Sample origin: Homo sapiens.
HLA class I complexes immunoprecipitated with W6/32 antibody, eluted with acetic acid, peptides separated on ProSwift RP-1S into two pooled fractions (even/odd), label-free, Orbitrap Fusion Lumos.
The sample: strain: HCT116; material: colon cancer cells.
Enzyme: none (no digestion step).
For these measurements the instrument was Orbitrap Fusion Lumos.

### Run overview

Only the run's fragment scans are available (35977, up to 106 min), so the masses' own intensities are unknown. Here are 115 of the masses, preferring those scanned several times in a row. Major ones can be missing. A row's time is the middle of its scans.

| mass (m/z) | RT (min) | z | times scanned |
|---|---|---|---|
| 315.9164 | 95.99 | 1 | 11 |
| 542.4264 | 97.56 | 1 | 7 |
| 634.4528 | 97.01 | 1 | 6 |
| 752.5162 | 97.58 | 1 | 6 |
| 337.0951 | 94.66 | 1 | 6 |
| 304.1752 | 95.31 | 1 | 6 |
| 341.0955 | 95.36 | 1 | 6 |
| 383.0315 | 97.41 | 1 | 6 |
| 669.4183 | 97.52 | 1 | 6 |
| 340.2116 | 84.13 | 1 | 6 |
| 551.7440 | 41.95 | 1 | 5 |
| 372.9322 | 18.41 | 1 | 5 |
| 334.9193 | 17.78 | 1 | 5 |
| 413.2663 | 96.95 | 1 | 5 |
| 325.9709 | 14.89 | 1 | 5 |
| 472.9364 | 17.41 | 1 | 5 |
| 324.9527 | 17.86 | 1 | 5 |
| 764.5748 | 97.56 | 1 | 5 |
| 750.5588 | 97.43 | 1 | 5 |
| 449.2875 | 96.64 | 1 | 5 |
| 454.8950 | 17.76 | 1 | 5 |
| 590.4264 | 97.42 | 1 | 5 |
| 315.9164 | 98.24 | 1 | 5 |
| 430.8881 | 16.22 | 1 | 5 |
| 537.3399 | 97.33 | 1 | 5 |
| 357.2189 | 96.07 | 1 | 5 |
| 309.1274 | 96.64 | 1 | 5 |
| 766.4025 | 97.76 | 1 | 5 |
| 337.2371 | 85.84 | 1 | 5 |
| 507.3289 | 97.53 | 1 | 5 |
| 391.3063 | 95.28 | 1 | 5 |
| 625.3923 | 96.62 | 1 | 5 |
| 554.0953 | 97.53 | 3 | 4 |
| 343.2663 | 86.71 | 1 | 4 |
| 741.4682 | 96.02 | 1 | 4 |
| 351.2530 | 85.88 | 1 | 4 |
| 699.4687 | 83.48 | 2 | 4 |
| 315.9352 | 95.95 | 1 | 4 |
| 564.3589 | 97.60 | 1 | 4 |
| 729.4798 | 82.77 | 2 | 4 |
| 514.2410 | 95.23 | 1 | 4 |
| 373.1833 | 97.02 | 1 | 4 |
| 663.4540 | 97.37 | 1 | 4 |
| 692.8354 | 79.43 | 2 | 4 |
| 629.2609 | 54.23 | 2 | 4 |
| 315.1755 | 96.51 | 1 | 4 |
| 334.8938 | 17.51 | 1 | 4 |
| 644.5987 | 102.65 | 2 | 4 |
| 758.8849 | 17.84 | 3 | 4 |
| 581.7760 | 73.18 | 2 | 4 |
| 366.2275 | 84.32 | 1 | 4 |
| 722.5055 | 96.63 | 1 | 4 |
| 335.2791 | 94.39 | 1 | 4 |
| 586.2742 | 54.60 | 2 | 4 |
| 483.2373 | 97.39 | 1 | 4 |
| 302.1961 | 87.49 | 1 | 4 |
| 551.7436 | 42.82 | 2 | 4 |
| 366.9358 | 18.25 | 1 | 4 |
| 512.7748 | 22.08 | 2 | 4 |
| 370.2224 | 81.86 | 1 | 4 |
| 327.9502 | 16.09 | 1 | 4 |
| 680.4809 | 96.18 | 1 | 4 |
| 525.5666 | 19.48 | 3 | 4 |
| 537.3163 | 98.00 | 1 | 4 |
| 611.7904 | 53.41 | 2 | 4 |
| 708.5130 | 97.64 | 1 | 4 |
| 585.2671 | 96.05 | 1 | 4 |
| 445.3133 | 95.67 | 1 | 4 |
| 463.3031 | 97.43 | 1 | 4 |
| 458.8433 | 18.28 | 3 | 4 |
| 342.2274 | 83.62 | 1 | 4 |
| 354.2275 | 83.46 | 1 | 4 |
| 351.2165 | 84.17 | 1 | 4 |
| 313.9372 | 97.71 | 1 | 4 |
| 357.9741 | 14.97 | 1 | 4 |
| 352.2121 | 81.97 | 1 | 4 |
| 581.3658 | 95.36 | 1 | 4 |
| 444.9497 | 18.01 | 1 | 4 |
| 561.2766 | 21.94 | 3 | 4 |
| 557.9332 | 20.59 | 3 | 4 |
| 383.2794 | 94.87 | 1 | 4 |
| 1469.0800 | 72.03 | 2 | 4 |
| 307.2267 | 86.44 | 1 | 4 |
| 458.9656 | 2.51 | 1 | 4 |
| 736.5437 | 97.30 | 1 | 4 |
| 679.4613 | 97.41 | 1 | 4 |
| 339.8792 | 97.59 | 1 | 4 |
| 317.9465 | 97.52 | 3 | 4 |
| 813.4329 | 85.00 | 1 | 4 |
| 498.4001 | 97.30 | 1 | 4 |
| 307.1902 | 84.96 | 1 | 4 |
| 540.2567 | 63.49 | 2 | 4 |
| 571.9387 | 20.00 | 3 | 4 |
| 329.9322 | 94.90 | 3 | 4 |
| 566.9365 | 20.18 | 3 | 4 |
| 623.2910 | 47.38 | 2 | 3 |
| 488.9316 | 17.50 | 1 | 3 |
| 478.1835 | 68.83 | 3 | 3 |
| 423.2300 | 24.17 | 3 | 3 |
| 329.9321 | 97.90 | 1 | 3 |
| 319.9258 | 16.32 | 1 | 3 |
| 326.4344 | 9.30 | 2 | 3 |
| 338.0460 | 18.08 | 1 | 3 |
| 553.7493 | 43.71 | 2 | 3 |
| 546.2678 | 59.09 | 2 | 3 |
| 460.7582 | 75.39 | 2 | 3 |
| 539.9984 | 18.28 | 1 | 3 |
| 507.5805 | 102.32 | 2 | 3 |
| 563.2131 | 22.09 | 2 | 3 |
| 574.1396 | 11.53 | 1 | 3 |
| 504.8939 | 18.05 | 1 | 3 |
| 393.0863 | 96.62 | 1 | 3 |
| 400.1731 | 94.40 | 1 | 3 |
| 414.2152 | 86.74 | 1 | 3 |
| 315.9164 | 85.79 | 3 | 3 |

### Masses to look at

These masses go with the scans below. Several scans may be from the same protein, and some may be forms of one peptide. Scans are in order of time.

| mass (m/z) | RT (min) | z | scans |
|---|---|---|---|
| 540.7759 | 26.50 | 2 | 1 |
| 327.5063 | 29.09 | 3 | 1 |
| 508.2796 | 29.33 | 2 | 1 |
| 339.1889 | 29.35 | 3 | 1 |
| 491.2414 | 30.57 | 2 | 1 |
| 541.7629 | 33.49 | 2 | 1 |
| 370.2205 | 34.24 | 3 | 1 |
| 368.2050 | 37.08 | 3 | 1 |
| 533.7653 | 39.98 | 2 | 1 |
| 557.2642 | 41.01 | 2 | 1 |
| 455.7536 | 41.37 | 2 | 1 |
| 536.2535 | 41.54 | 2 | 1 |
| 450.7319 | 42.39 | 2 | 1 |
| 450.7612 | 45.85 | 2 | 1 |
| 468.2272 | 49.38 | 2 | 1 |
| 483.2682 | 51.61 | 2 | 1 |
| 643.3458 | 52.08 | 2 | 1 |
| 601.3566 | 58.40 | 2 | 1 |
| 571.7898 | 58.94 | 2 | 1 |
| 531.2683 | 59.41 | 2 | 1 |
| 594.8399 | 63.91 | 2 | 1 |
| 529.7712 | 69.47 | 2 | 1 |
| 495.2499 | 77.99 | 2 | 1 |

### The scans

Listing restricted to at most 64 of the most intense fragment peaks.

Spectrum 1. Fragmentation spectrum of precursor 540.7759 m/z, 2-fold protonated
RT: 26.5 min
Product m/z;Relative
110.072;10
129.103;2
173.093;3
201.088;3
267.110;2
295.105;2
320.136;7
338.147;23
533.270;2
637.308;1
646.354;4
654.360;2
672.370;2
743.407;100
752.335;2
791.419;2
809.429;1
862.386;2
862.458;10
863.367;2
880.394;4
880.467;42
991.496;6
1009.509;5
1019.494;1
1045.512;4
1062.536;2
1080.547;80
Sequence: AEHPLSRAEA
Est. probability: 0.99
Alternatives: nothing close
Source protein: Nucleolar pre-ribosomal-associated protein 1 (URB1, O60287)
Ions assigned: immonium H at 110.072, a2 at 173.093, b2 at 201.088, EH internal at 267.110, b3-H2O at 320.136, b3 at 338.147, y5 at 533.270, y6 at 646.354, PLSRAE internal at 654.360, y7 at 743.407, b7 at 791.419, b8 at 862.458, y8 at 880.467, b9 at 991.496, y9 at 1009.509, prec at 1080.547

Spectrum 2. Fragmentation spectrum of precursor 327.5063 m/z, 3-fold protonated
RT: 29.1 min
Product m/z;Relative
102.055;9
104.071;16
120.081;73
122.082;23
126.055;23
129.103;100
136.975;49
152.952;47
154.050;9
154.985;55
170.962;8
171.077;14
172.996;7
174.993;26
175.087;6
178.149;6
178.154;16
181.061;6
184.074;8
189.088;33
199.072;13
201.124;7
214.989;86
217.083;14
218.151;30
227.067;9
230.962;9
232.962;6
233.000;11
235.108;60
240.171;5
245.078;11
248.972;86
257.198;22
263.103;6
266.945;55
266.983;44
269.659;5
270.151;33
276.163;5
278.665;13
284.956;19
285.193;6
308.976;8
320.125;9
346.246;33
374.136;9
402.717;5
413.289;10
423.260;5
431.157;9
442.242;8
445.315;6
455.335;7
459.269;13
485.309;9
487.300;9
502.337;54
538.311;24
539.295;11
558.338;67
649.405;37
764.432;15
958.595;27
Sequence: SEDFGVKKA
Est. probability: 0.99
Alternatives: nothing close
Source protein: Ankyrin repeat domain-containing protein 10 (ANKRD10, Q9NXR5)
Ions assigned: immonium E at 102.055, immonium F at 120.081, a2 at 189.088, b2-H2O at 199.072, y2-NH3 at 201.124, b2 at 217.083, y2 at 218.151, GVK internal at 285.193, DFG internal at 320.125, y3 at 346.246, GVKK internal at 413.289, y4 at 445.315, y5-NH3 at 485.309, y5 at 502.337, y6 at 649.405, y7 at 764.432

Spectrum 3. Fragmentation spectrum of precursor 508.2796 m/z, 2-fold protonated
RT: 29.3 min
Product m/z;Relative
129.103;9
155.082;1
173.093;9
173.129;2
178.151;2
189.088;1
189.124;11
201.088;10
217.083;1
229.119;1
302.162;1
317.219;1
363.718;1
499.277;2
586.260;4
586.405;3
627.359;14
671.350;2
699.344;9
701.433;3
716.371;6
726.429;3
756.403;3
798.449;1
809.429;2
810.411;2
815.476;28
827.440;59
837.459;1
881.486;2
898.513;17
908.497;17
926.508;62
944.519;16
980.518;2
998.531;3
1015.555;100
Sequence: AENDRLKVA
Est. probability: 0.99
Alternatives: nothing close
Source protein: Neuron navigator 1 (NAV1, Q8NEY1)
Ions assigned: a2 at 173.093, y2 at 189.124, b2 at 201.088, y3 at 317.219, prec-H2O^2+ at 499.277, b5 at 586.260, y5 at 586.405, a6 at 671.350, b6 at 699.344, y6 at 701.433, y7-NH3 at 798.449, b7-H2O at 809.429, b7-NH3 at 810.411, y7 at 815.476, b7 at 827.440, a8 at 898.513, b8-H2O at 908.497, b8 at 926.508, y8 at 944.519, prec at 1015.555

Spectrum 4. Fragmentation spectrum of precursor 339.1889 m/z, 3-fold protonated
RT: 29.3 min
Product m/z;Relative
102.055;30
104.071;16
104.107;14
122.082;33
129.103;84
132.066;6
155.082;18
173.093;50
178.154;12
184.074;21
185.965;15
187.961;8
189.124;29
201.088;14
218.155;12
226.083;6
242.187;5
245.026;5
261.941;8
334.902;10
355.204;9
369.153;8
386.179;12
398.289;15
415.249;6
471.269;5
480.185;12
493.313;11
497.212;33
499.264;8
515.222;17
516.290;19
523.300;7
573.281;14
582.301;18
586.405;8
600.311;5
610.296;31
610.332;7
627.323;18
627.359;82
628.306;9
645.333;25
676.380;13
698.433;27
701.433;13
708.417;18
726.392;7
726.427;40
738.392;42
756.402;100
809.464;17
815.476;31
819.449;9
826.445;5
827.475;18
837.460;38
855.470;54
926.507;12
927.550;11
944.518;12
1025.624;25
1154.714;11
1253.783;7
Same neutral mass as scan 3, at another charge and at about the same time. Shared peaks include scan 3's b2, b8, y2, y5, y6, y7 and y8.
Sequence: AENDRLKVA
Est. probability: 0.90
Alternatives: nothing close
Source protein: Neuron navigator 1 (NAV1, Q8NEY1)
Ions assigned: immonium E at 102.055, a2 at 173.093, y2 at 189.124, b2 at 201.088, y5 at 586.405, y6 at 701.433, y7 at 815.476, b8 at 926.507, y8 at 944.518

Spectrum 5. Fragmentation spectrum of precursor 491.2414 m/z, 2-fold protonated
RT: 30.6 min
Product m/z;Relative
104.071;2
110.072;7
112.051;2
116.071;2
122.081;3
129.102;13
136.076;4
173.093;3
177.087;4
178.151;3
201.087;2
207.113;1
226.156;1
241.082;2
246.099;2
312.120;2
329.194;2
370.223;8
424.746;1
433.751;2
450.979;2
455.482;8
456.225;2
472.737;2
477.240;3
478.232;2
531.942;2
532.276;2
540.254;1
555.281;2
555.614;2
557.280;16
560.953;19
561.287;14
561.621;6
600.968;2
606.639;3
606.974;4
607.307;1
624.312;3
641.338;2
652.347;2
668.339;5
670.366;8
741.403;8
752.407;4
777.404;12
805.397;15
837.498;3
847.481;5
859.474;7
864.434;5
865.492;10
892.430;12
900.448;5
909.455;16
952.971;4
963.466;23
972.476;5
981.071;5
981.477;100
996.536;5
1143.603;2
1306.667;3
Sequence: (-17.03)-QEALSRHSA
Est. probability: 0.99
Alternatives: nothing close
Source protein: Small ribosomal subunit protein mS22 (MRPS22, P82650)
Ions assigned: immonium H at 110.072, y2 at 177.087, b2 at 241.082, b3 at 312.120, y5-NH3 at 540.254, y5 at 557.280, b6 at 668.339, y6 at 670.366, y7 at 741.403, a7 at 777.404, b7 at 805.397, a8 at 864.434, b8 at 892.430, prec at 981.477

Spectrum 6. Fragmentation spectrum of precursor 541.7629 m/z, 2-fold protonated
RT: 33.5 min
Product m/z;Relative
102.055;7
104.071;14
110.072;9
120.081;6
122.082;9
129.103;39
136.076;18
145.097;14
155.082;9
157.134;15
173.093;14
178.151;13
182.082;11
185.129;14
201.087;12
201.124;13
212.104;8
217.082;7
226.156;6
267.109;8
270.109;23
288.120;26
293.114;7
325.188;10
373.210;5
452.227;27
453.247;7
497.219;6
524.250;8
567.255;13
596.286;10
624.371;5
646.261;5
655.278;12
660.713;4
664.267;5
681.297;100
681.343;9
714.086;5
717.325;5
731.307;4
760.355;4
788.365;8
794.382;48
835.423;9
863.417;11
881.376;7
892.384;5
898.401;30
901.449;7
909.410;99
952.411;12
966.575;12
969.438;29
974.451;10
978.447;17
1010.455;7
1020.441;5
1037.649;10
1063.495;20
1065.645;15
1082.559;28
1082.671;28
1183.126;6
Sequence: IADKPM(+15.99)TQY
Est. probability: 0.98
Alternatives: nothing close
Source protein: Survival of motor neuron-related-splicing factor 30 (SMNDC1, O75940)
Ions assigned: immonium Y at 136.076, a2 at 157.134, y1 at 182.082, b2 at 185.129, y2-NH3 at 293.114, y5 at 655.278, y7-NH3 at 881.376, y7 at 898.401, b8 at 901.449, y8-NH3 at 952.411, y8 at 969.438

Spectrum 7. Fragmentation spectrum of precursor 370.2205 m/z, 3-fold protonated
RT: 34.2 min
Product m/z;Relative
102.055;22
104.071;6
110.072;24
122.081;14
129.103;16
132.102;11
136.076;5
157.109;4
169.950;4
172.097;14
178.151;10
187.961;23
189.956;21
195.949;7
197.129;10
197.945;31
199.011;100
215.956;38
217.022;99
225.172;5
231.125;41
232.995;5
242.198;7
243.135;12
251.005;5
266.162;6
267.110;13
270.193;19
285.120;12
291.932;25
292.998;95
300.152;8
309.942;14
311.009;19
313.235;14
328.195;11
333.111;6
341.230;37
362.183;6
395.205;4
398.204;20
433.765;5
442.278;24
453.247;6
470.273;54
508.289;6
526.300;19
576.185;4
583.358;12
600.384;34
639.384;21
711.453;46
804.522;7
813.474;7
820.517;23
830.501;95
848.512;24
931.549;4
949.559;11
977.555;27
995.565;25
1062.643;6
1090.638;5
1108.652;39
Sequence: RLAELKHEL
Est. probability: 0.99
Alternatives: nothing close
Source protein: Max-binding protein MNT (MNT, Q99583)
Ions assigned: immonium E at 102.055, immonium H at 110.072, y1 at 132.102, a2 at 242.198, y2-H2O at 243.135, b2 at 270.193, a3 at 313.235, b3 at 341.230, KHE internal at 395.205, y3 at 398.204, a4 at 442.278, b4-NH3 at 453.247, b4 at 470.273, y4-H2O at 508.289, y4 at 526.300, b5 at 583.358, y5 at 639.384, b6 at 711.453, a7 at 820.517, b7-H2O at 830.501, b7 at 848.512, a8 at 949.559, b8 at 977.555, prec at 1108.652

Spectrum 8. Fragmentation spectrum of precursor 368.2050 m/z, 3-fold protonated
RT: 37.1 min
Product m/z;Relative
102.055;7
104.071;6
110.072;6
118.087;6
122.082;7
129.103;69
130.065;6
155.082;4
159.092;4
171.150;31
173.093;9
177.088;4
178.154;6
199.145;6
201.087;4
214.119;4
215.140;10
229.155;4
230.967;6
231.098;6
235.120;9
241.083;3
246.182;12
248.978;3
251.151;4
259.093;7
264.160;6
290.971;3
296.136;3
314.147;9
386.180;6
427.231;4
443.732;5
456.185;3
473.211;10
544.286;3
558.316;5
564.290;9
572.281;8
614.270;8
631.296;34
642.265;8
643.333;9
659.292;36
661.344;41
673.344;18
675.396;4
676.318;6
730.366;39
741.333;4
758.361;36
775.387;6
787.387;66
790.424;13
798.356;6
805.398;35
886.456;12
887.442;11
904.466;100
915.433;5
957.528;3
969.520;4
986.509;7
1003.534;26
Sequence: VVNDRSWKV
Est. probability: 0.99
Alternatives: nothing close
Source protein: Protein MIX23 (MIX23, Q4VC31)
Ions assigned: y1 at 118.087, immonium W at 159.092, a2 at 171.150, b2 at 199.145, y2-NH3 at 229.155, y2 at 246.182, NDR internal at 386.180, y7-H2O^2+ at 443.732, NDRS internal at 473.211, RSWK internal at 558.316, y5 at 675.396, y6 at 790.424, y7-H2O at 886.456, y7-NH3 at 887.442, y7 at 904.466, y8-NH3 at 986.509, y8 at 1003.534

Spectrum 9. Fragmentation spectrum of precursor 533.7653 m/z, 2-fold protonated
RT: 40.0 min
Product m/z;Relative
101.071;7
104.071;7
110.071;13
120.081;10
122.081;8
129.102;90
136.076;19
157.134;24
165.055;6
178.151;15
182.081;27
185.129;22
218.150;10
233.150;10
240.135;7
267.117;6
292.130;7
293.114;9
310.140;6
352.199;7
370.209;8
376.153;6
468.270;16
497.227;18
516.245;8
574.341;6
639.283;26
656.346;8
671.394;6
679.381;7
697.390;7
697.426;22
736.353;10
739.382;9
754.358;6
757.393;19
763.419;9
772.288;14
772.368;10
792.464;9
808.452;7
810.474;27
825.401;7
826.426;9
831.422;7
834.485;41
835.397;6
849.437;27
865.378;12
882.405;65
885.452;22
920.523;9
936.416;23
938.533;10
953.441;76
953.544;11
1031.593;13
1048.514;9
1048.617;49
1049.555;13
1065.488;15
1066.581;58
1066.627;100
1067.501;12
Compared with scan 6, this peptide measures about 16.00 Da lighter. Recurring here: scan 6's b2 and y1. Shifted by that mass: scan 6's b8 to 885.452, y5 to 639.283, y7 to 882.405, y8 to 953.441.
Sequence: IADKPMTQY
Est. probability: 0.99
Alternatives: nothing close
Source protein: Survival of motor neuron-related-splicing factor 30 (SMNDC1, O75940)
Ions assigned: immonium Q at 101.071, immonium Y at 136.076, a2 at 157.134, y1 at 182.081, b2 at 185.129, y2-H2O at 292.130, y2-NH3 at 293.114, y2 at 310.140, y5 at 639.283, b6 at 656.346, b7-H2O at 739.382, b7 at 757.393, y7-NH3 at 865.378, y7 at 882.405, b8 at 885.452, y8-NH3 at 936.416, y8 at 953.441

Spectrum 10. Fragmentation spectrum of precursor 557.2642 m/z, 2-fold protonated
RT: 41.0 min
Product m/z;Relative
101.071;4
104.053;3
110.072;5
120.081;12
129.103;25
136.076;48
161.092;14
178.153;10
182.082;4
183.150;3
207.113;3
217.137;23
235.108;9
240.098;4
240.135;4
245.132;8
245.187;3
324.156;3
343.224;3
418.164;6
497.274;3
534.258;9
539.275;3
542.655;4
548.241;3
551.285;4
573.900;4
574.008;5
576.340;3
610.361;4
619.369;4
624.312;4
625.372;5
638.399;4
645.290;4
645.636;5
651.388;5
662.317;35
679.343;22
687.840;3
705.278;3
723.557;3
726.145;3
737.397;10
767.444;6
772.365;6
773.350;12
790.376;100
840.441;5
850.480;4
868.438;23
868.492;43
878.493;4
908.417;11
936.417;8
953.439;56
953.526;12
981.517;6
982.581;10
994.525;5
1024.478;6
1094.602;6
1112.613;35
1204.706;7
Sequence: KEEFQQYAA
Est. probability: 0.99
Alternatives: nothing close
Source protein: Quinone oxidoreductase (CRYZ, Q08257)
Ions assigned: immonium Q at 101.071, immonium F at 120.081, immonium Y at 136.076, y2 at 161.092, YA-CO internal at 207.113, YA internal at 235.108, b2-H2O at 240.135, y3 at 324.156, b4 at 534.258, b5-NH3 at 645.290, b5 at 662.317, b6-H2O at 772.365, b6-NH3 at 773.350, b6 at 790.376, b7-NH3 at 936.417, b7 at 953.439, b8 at 1024.478

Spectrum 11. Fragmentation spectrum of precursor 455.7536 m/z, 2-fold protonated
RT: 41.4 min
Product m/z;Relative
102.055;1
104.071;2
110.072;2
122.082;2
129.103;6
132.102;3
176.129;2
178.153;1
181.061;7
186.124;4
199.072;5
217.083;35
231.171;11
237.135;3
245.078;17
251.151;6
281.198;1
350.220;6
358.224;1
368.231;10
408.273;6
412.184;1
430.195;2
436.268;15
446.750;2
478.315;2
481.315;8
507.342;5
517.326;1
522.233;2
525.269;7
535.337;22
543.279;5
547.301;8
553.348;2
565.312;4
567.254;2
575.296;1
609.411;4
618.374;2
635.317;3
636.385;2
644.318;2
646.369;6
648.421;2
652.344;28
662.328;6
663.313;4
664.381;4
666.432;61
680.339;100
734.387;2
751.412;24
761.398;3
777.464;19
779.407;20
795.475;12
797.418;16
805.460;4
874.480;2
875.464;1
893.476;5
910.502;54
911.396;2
Sequence: DEGKLHVL
Est. probability: 0.99
Alternatives: nothing close
Source protein: Nuclear cap-binding protein subunit 1 (NCBP1, Q09161)
Ions assigned: immonium E at 102.055, immonium H at 110.072, y1 at 132.102, GK internal at 186.124, a2 at 217.083, y2 at 231.171, HV internal at 237.135, b2 at 245.078, LH internal at 251.151, y3-H2O at 350.220, y3 at 368.231, b4-H2O at 412.184, b4 at 430.195, GKLH internal at 436.268, prec-H2O^2+ at 446.750, KLHV internal at 478.315, y4 at 481.315, b5-H2O at 525.269, b5 at 543.279, y5 at 609.411, a6 at 652.344, b6-H2O at 662.328, b6-NH3 at 663.313, y6 at 666.432, b6 at 680.339, a7 at 751.412, b7-H2O at 761.398, y7-H2O at 777.464, b7 at 779.407, y7 at 795.475, prec at 910.502

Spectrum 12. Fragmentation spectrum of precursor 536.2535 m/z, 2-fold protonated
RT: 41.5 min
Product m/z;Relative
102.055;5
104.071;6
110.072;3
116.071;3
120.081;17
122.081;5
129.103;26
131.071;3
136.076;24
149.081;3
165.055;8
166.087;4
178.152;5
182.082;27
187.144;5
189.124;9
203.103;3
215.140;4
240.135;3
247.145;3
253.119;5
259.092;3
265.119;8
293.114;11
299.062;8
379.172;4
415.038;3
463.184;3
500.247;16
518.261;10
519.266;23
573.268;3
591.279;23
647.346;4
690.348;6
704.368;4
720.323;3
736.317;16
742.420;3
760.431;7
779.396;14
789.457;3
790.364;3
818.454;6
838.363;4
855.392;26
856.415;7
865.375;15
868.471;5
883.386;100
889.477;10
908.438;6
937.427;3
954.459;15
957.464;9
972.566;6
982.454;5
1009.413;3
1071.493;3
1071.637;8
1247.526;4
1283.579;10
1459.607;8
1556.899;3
Sequence: YEKEGEFVA
Est. probability: 0.99
Alternatives: nothing close
Source protein: Proliferation-associated protein 2G4 (PA2G4, Q9UQ80)
Ions assigned: immonium E at 102.055, immonium F at 120.081, immonium Y at 136.076, y2 at 189.124, a2 at 265.119, b2 at 293.114, EGEF internal at 463.184, b6 at 736.317, y7 at 779.396, a7 at 855.392, b7-H2O at 865.375, b7 at 883.386, y8 at 908.438, a8 at 954.459, b8 at 982.454

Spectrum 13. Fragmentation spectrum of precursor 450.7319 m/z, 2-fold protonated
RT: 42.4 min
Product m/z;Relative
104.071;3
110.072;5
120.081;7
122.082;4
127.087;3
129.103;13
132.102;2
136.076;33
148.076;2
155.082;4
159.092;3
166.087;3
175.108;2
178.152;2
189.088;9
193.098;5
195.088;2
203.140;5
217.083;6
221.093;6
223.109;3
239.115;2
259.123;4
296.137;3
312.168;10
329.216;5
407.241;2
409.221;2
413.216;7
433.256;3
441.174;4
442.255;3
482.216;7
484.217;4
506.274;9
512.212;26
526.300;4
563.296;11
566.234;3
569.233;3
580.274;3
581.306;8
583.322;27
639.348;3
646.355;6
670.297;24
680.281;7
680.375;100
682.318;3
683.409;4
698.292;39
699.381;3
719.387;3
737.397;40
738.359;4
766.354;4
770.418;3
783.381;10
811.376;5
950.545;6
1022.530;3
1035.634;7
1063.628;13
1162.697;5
Sequence: YGPGLTHGV
Est. probability: 0.99
Alternatives: nothing close
Source protein: Filamin-A (FLNA, P21333)
Ions assigned: immonium H at 110.072, GP-CO internal at 127.087, immonium Y at 136.076, GP internal at 155.082, y2 at 175.108, a2 at 193.098, HG internal at 195.088, b2 at 221.093, TH internal at 239.115, THG internal at 296.137, y3 at 312.168, GLTH internal at 409.221, y4 at 413.216, PGLTH internal at 506.274, y5 at 526.300, PGLTHG internal at 563.296, y6 at 583.322, y7 at 680.375, y8-H2O at 719.387, y8 at 737.397, b8 at 783.381

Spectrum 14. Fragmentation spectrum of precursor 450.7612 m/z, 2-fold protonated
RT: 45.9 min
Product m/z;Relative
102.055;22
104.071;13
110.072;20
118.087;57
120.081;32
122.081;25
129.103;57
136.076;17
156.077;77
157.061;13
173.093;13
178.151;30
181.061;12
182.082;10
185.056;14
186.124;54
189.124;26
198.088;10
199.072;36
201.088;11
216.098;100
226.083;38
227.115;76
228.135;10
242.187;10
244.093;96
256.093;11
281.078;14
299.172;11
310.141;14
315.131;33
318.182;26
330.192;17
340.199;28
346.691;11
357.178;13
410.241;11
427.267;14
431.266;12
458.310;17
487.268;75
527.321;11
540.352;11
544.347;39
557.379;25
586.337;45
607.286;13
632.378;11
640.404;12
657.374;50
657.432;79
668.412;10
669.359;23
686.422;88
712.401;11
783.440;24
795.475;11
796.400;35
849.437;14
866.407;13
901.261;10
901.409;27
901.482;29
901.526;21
Sequence: NELKINAV
Est. probability: 0.98
Alternatives: nothing close
Source protein: Zinc finger MYM-type protein 1 (ZMYM1, Q5SVZ6)
Ions assigned: immonium E at 102.055, y1 at 118.087, y2 at 189.124, a2 at 216.098, b2-H2O at 226.083, b2 at 244.093, INA internal at 299.172, b3 at 357.178, KINA internal at 427.267, y5-NH3 at 527.321, y5 at 544.347, y6-NH3 at 640.404, y6 at 657.432, b6 at 712.401, b7 at 783.440
Likely interfering peptide: NEAVFIAH, charge 2, m/z 450.73; its peaks: y1 at 156.077, y2 at 227.115, b3 at 315.131, y3 at 340.199, y4 at 487.268, y5 at 586.337, y6 at 657.374

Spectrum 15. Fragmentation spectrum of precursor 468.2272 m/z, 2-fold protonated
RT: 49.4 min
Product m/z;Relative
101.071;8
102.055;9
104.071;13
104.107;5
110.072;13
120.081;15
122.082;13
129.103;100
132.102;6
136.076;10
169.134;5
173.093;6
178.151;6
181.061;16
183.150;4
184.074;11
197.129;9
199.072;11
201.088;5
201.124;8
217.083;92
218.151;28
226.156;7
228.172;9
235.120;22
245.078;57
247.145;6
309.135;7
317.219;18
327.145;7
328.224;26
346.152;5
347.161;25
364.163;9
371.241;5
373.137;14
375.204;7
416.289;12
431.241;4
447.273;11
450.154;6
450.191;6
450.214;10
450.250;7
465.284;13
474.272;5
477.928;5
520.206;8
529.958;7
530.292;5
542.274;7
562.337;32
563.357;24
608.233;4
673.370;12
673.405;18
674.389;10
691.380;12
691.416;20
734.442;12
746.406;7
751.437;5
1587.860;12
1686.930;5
Sequence: DEEPHPVL
Est. probability: 0.99
Alternatives: nothing close
Source protein: F-box only protein 42 (FBXO42, Q6P3S6)
Ions assigned: immonium E at 102.055, immonium H at 110.072, y1 at 132.102, a2 at 217.083, b2 at 245.078, y3 at 328.224, EPH-H2O internal at 346.152, EPH internal at 364.163, PHPV internal at 431.241, y4-H2O at 447.273, y4 at 465.284, y5 at 562.337, b5 at 608.233, y6-H2O at 673.370, y6 at 691.380
Likely interfering peptide: DEQFVVKA, charge 2, m/z 468.25; its peaks: y2 at 218.151, y3 at 317.219, b3 at 373.137, y4 at 416.289, b4 at 520.206, y5 at 563.357, y6 at 691.416

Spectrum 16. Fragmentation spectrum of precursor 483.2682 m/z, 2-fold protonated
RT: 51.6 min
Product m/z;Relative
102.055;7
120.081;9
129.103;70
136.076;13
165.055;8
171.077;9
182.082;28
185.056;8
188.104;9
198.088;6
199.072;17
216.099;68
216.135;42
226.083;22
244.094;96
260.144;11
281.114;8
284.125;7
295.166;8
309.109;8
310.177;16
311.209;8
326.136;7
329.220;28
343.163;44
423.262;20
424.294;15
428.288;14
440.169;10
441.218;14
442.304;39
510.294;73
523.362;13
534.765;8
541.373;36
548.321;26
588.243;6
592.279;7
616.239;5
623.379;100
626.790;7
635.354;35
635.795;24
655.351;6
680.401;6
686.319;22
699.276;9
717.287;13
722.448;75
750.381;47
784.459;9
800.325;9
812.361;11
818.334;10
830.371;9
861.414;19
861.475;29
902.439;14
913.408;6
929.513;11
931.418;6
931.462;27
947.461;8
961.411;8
Sequence: NEVISKLY
Est. probability: 0.99
Alternatives: nothing close
Source protein: T-complex protein 1 subunit theta (CCT8, P50990)
Ions assigned: immonium E at 102.055, immonium Y at 136.076, y1 at 182.082, a2 at 216.099, SK internal at 216.135, b2-H2O at 226.083, b2 at 244.094, y2 at 295.166, ISK-H2O internal at 311.209, b3-NH3 at 326.136, ISK internal at 329.220, b3 at 343.163, y3 at 423.262, VISK internal at 428.288, ISKL internal at 442.304, y4 at 510.294, y5 at 623.379, y6 at 722.448, b7 at 784.459

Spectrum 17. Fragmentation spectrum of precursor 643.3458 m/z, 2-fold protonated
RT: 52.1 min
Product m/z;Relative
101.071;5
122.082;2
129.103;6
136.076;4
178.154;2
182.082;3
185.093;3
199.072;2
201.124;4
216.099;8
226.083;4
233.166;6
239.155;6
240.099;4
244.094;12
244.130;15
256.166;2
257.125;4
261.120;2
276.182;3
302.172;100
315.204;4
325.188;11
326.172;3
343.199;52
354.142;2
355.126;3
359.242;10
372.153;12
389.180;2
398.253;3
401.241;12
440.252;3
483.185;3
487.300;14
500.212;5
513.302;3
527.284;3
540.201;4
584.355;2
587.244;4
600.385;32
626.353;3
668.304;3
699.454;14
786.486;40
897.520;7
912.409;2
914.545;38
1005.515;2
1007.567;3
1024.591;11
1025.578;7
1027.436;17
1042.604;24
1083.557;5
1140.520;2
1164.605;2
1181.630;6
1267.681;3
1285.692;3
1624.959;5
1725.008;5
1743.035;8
Sequence: NEQQSVLQRIA
Est. probability: 0.99
Alternatives: nothing close
Source protein: Structural maintenance of chromosomes protein 1A (SMC1A, Q14683)
Ions assigned: immonium Q at 101.071, a2 at 216.099, b2-H2O at 226.083, b2 at 244.094, QQ internal at 257.125, b3-H2O at 354.142, b3-NH3 at 355.126, y3 at 359.242, b3 at 372.153, LQR internal at 398.253, b4-NH3 at 483.185, y4 at 487.300, b4 at 500.212, b5 at 587.244, y5 at 600.385, b6-H2O at 668.304, y6 at 699.454, y7 at 786.486, y8-NH3 at 897.520, y8 at 914.545, y9-H2O at 1024.591, y9-NH3 at 1025.578, y9 at 1042.604, b9 at 1083.557, prec at 1285.692

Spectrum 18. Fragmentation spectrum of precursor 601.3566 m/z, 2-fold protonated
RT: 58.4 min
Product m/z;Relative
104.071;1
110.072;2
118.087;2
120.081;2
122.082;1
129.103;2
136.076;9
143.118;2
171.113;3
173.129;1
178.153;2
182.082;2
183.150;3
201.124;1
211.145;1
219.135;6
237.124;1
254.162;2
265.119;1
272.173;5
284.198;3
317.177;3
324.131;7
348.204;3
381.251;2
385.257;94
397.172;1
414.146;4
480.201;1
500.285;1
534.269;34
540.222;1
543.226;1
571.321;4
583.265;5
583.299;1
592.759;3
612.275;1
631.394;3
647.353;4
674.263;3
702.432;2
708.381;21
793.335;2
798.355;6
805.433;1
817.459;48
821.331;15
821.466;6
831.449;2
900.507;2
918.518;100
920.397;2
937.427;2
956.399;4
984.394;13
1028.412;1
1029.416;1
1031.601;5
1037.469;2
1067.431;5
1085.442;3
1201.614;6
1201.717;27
Sequence: GLIPIHADPRL
Est. probability: 0.99
Alternatives: nothing close
Source protein: DNA-directed RNA polymerases I and III subunit RPAC1 (POLR1C, O15160)
Ions assigned: immonium H at 110.072, a2 at 143.118, b2 at 171.113, IP-CO internal at 183.150, IP internal at 211.145, PR internal at 254.162, b3 at 284.198, HAD internal at 324.131, PIH internal at 348.204, b4 at 381.251, y3 at 385.257, y4 at 500.285, PIHAD internal at 534.269, y5 at 571.321, b6 at 631.394, b7 at 702.432, y6 at 708.381, b8 at 817.459, y7 at 821.466, y8-H2O at 900.507, y8 at 918.518, y9 at 1031.601, prec at 1201.717
Likely interfering peptide: M(+15.99)EHPYFYTV, charge 2, m/z 601.76; its peaks: y1 at 118.087, y2 at 219.135, b3 at 414.146, b5 at 674.263, b6 at 821.331, b7 at 984.394, b8 at 1085.442

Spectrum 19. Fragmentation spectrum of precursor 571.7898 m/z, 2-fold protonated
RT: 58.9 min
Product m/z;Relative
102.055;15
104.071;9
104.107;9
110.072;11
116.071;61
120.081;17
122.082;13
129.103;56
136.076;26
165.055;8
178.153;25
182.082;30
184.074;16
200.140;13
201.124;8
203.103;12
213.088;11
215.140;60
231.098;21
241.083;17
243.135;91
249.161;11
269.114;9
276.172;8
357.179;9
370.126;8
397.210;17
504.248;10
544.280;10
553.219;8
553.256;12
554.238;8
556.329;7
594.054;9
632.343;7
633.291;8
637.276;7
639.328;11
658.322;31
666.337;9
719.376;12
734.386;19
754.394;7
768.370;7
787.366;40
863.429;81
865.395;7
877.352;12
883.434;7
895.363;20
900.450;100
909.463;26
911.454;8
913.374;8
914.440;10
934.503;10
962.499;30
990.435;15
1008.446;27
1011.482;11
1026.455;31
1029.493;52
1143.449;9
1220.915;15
Sequence: IEIENFKSY
Est. probability: 0.99
Alternatives: nothing close
Source protein: Structural maintenance of chromosomes protein 1A (SMC1A, Q14683)
Ions assigned: immonium E at 102.055, immonium F at 120.081, immonium Y at 136.076, y1 at 182.082, a2 at 215.140, b2 at 243.135, y2 at 269.114, IEN internal at 357.179, y3 at 397.210, IENF internal at 504.248, y4 at 544.280, y5 at 658.322, y6 at 787.366, y7 at 900.450, y8-H2O at 1011.482, y8 at 1029.493

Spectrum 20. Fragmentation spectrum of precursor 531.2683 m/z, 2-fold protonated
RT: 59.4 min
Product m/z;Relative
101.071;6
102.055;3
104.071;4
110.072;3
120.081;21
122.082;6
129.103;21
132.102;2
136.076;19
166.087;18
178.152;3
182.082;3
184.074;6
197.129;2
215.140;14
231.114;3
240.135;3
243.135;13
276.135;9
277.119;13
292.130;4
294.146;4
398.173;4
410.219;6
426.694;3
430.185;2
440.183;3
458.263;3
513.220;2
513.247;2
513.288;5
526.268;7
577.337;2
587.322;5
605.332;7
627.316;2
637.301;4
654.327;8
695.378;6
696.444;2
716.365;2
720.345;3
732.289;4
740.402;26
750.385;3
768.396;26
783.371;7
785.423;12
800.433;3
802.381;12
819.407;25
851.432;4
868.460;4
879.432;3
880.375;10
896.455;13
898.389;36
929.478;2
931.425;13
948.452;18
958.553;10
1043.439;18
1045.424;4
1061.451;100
Sequence: LEKSFYQF
Est. probability: 0.99
Alternatives: nothing close
Source protein: Exosome RNA helicase MTR4 (MTREX, P42285)
Ions assigned: immonium Q at 101.071, immonium E at 102.055, immonium F at 120.081, immonium Y at 136.076, y1 at 166.087, a2 at 215.140, b2 at 243.135, y2-H2O at 276.135, y2-NH3 at 277.119, y2 at 294.146, SFY internal at 398.173, y3-NH3 at 440.183, b4 at 458.263, KSFY internal at 526.268, a5 at 577.337, b5-H2O at 587.322, b5 at 605.332, a6 at 740.402, b6-H2O at 750.385, b6 at 768.396, y6-NH3 at 802.381, y6 at 819.407, a7 at 868.460, b7-NH3 at 879.432, b7 at 896.455, y7-NH3 at 931.425, y7 at 948.452

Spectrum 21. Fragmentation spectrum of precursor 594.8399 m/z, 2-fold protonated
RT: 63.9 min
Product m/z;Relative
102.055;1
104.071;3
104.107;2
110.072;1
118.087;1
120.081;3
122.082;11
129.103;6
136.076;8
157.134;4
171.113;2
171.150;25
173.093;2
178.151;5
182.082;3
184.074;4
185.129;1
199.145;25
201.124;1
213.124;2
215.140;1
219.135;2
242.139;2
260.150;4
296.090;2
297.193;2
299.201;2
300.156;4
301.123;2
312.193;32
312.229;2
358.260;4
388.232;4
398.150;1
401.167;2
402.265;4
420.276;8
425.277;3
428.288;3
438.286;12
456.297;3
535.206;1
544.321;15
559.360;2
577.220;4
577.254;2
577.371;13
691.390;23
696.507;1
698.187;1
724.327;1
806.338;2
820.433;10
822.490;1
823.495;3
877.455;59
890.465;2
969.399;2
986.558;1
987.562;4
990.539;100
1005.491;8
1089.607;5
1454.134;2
Sequence: VVLGEFGVRNV
Est. probability: 0.99
Alternatives: nothing close
Source protein: DNA-directed RNA polymerases I and III subunit RPAC1 (POLR1C, O15160)
Ions assigned: immonium E at 102.055, y1 at 118.087, immonium F at 120.081, LG internal at 171.113, a2 at 171.150, b2 at 199.145, LGE internal at 300.156, b3 at 312.229, y3 at 388.232, y5 at 544.321, y6 at 691.390, y7 at 820.433, y8 at 877.455, y9 at 990.539, y10 at 1089.607

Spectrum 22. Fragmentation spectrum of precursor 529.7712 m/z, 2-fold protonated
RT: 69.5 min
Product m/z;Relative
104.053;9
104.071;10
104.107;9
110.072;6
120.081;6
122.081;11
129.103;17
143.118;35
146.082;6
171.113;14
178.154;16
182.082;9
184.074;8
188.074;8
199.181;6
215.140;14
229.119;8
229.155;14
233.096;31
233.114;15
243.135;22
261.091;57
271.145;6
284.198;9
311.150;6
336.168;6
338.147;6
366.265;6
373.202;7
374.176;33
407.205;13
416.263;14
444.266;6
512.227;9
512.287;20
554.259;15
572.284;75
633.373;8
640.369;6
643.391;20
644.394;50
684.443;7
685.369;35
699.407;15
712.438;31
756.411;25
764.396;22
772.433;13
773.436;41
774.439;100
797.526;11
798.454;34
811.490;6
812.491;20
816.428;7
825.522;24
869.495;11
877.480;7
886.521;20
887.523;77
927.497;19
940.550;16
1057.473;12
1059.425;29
Sequence: MELLPTHAF
Est. probability: 0.99
Alternatives: nothing close
Source protein: Exportin-6 (XPO6, Q96QU8)
Ions assigned: immonium M at 104.053, immonium H at 110.072, immonium F at 120.081, a2 at 233.096, b2 at 261.091, PTH internal at 336.168, b3 at 374.176, PTHA internal at 407.205, y5 at 572.284, y7 at 798.454, y8 at 927.497

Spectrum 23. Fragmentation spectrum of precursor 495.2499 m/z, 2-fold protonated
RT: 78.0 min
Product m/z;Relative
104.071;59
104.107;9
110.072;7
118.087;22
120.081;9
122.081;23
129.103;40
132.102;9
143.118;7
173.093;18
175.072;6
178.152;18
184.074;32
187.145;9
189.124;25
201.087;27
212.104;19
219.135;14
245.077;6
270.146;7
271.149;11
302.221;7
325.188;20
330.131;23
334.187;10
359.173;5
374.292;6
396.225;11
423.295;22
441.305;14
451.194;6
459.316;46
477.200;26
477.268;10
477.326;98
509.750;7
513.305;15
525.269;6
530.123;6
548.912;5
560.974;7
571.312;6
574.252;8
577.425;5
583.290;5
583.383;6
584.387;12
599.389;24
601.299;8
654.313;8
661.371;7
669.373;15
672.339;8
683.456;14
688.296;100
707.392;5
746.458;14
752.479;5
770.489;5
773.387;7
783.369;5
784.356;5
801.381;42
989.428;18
Sequence: AEEFPNLAV
Est. probability: 0.99
Alternatives: nothing close
Source protein: Selenocysteine insertion sequence-binding protein 2 (SECISBP2, Q96T21)
Ions assigned: y1 at 118.087, immonium F at 120.081, a2 at 173.093, y2 at 189.124, b2 at 201.087, PNL internal at 325.188, b3 at 330.131, FPN internal at 359.173, PNLA internal at 396.225, b4 at 477.200, y5 at 513.305, b5 at 574.252, b6 at 688.296, a7 at 773.387, b7-H2O at 783.369, b7-NH3 at 784.356, b7 at 801.381

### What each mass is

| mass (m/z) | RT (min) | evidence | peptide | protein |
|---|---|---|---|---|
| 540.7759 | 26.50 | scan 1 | AEHPLSRAEA | URB1 |
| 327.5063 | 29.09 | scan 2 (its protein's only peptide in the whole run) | SEDFGVKKA | ANKRD10 (rests on one peptide) |
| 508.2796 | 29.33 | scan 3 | AENDRLKVA | NAV1 |
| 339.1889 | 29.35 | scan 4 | AENDRLKVA | NAV1 |
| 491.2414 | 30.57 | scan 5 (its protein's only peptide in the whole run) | (-17.03)-QEALSRHSA | MRPS22 (rests on one peptide) |
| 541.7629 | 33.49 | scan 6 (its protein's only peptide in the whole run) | IADKPM(+15.99)TQY | SMNDC1 (rests on one peptide) |
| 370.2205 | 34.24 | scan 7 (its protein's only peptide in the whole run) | RLAELKHEL | MNT (rests on one peptide) |
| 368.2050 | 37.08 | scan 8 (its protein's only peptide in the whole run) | VVNDRSWKV | MIX23 (rests on one peptide) |
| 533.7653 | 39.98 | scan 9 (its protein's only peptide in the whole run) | IADKPMTQY | SMNDC1 (rests on one peptide) |
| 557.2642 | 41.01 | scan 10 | KEEFQQYAA | CRYZ |
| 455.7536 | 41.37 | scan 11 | DEGKLHVL | NCBP1 |
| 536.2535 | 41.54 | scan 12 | YEKEGEFVA | PA2G4 |
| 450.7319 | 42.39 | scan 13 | YGPGLTHGV | FLNA |
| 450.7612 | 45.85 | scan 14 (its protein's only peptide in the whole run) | NELKINAV | ZMYM1 (rests on one peptide) |
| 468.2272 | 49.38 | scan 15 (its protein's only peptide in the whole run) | DEEPHPVL | FBXO42 (rests on one peptide) |
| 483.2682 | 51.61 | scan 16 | NEVISKLY | CCT8 |
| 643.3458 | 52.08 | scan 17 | NEQQSVLQRIA | SMC1A |
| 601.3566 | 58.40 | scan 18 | GLIPIHADPRL | POLR1C |
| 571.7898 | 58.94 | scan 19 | IEIENFKSY | SMC1A |
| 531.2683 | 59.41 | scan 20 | LEKSFYQF | MTREX |
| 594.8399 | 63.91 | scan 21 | VVLGEFGVRNV | POLR1C |
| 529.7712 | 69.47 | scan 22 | MELLPTHAF | XPO6 |
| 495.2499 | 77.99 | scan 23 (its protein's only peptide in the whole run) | AEEFPNLAV | SECISBP2 (rests on one peptide) |

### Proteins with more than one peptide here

- Scans 17 and 19: 2 peptides of Structural maintenance of chromosomes protein 1A (SMC1A, Q14683). These scans cover residues 7-15 and 1011-1021 of its 1233 residues.
- Scans 18 and 21: 2 peptides of DNA-directed RNA polymerases I and III subunit RPAC1 (POLR1C, O15160). These scans cover residues 14-24 and 111-121 of its 346 residues.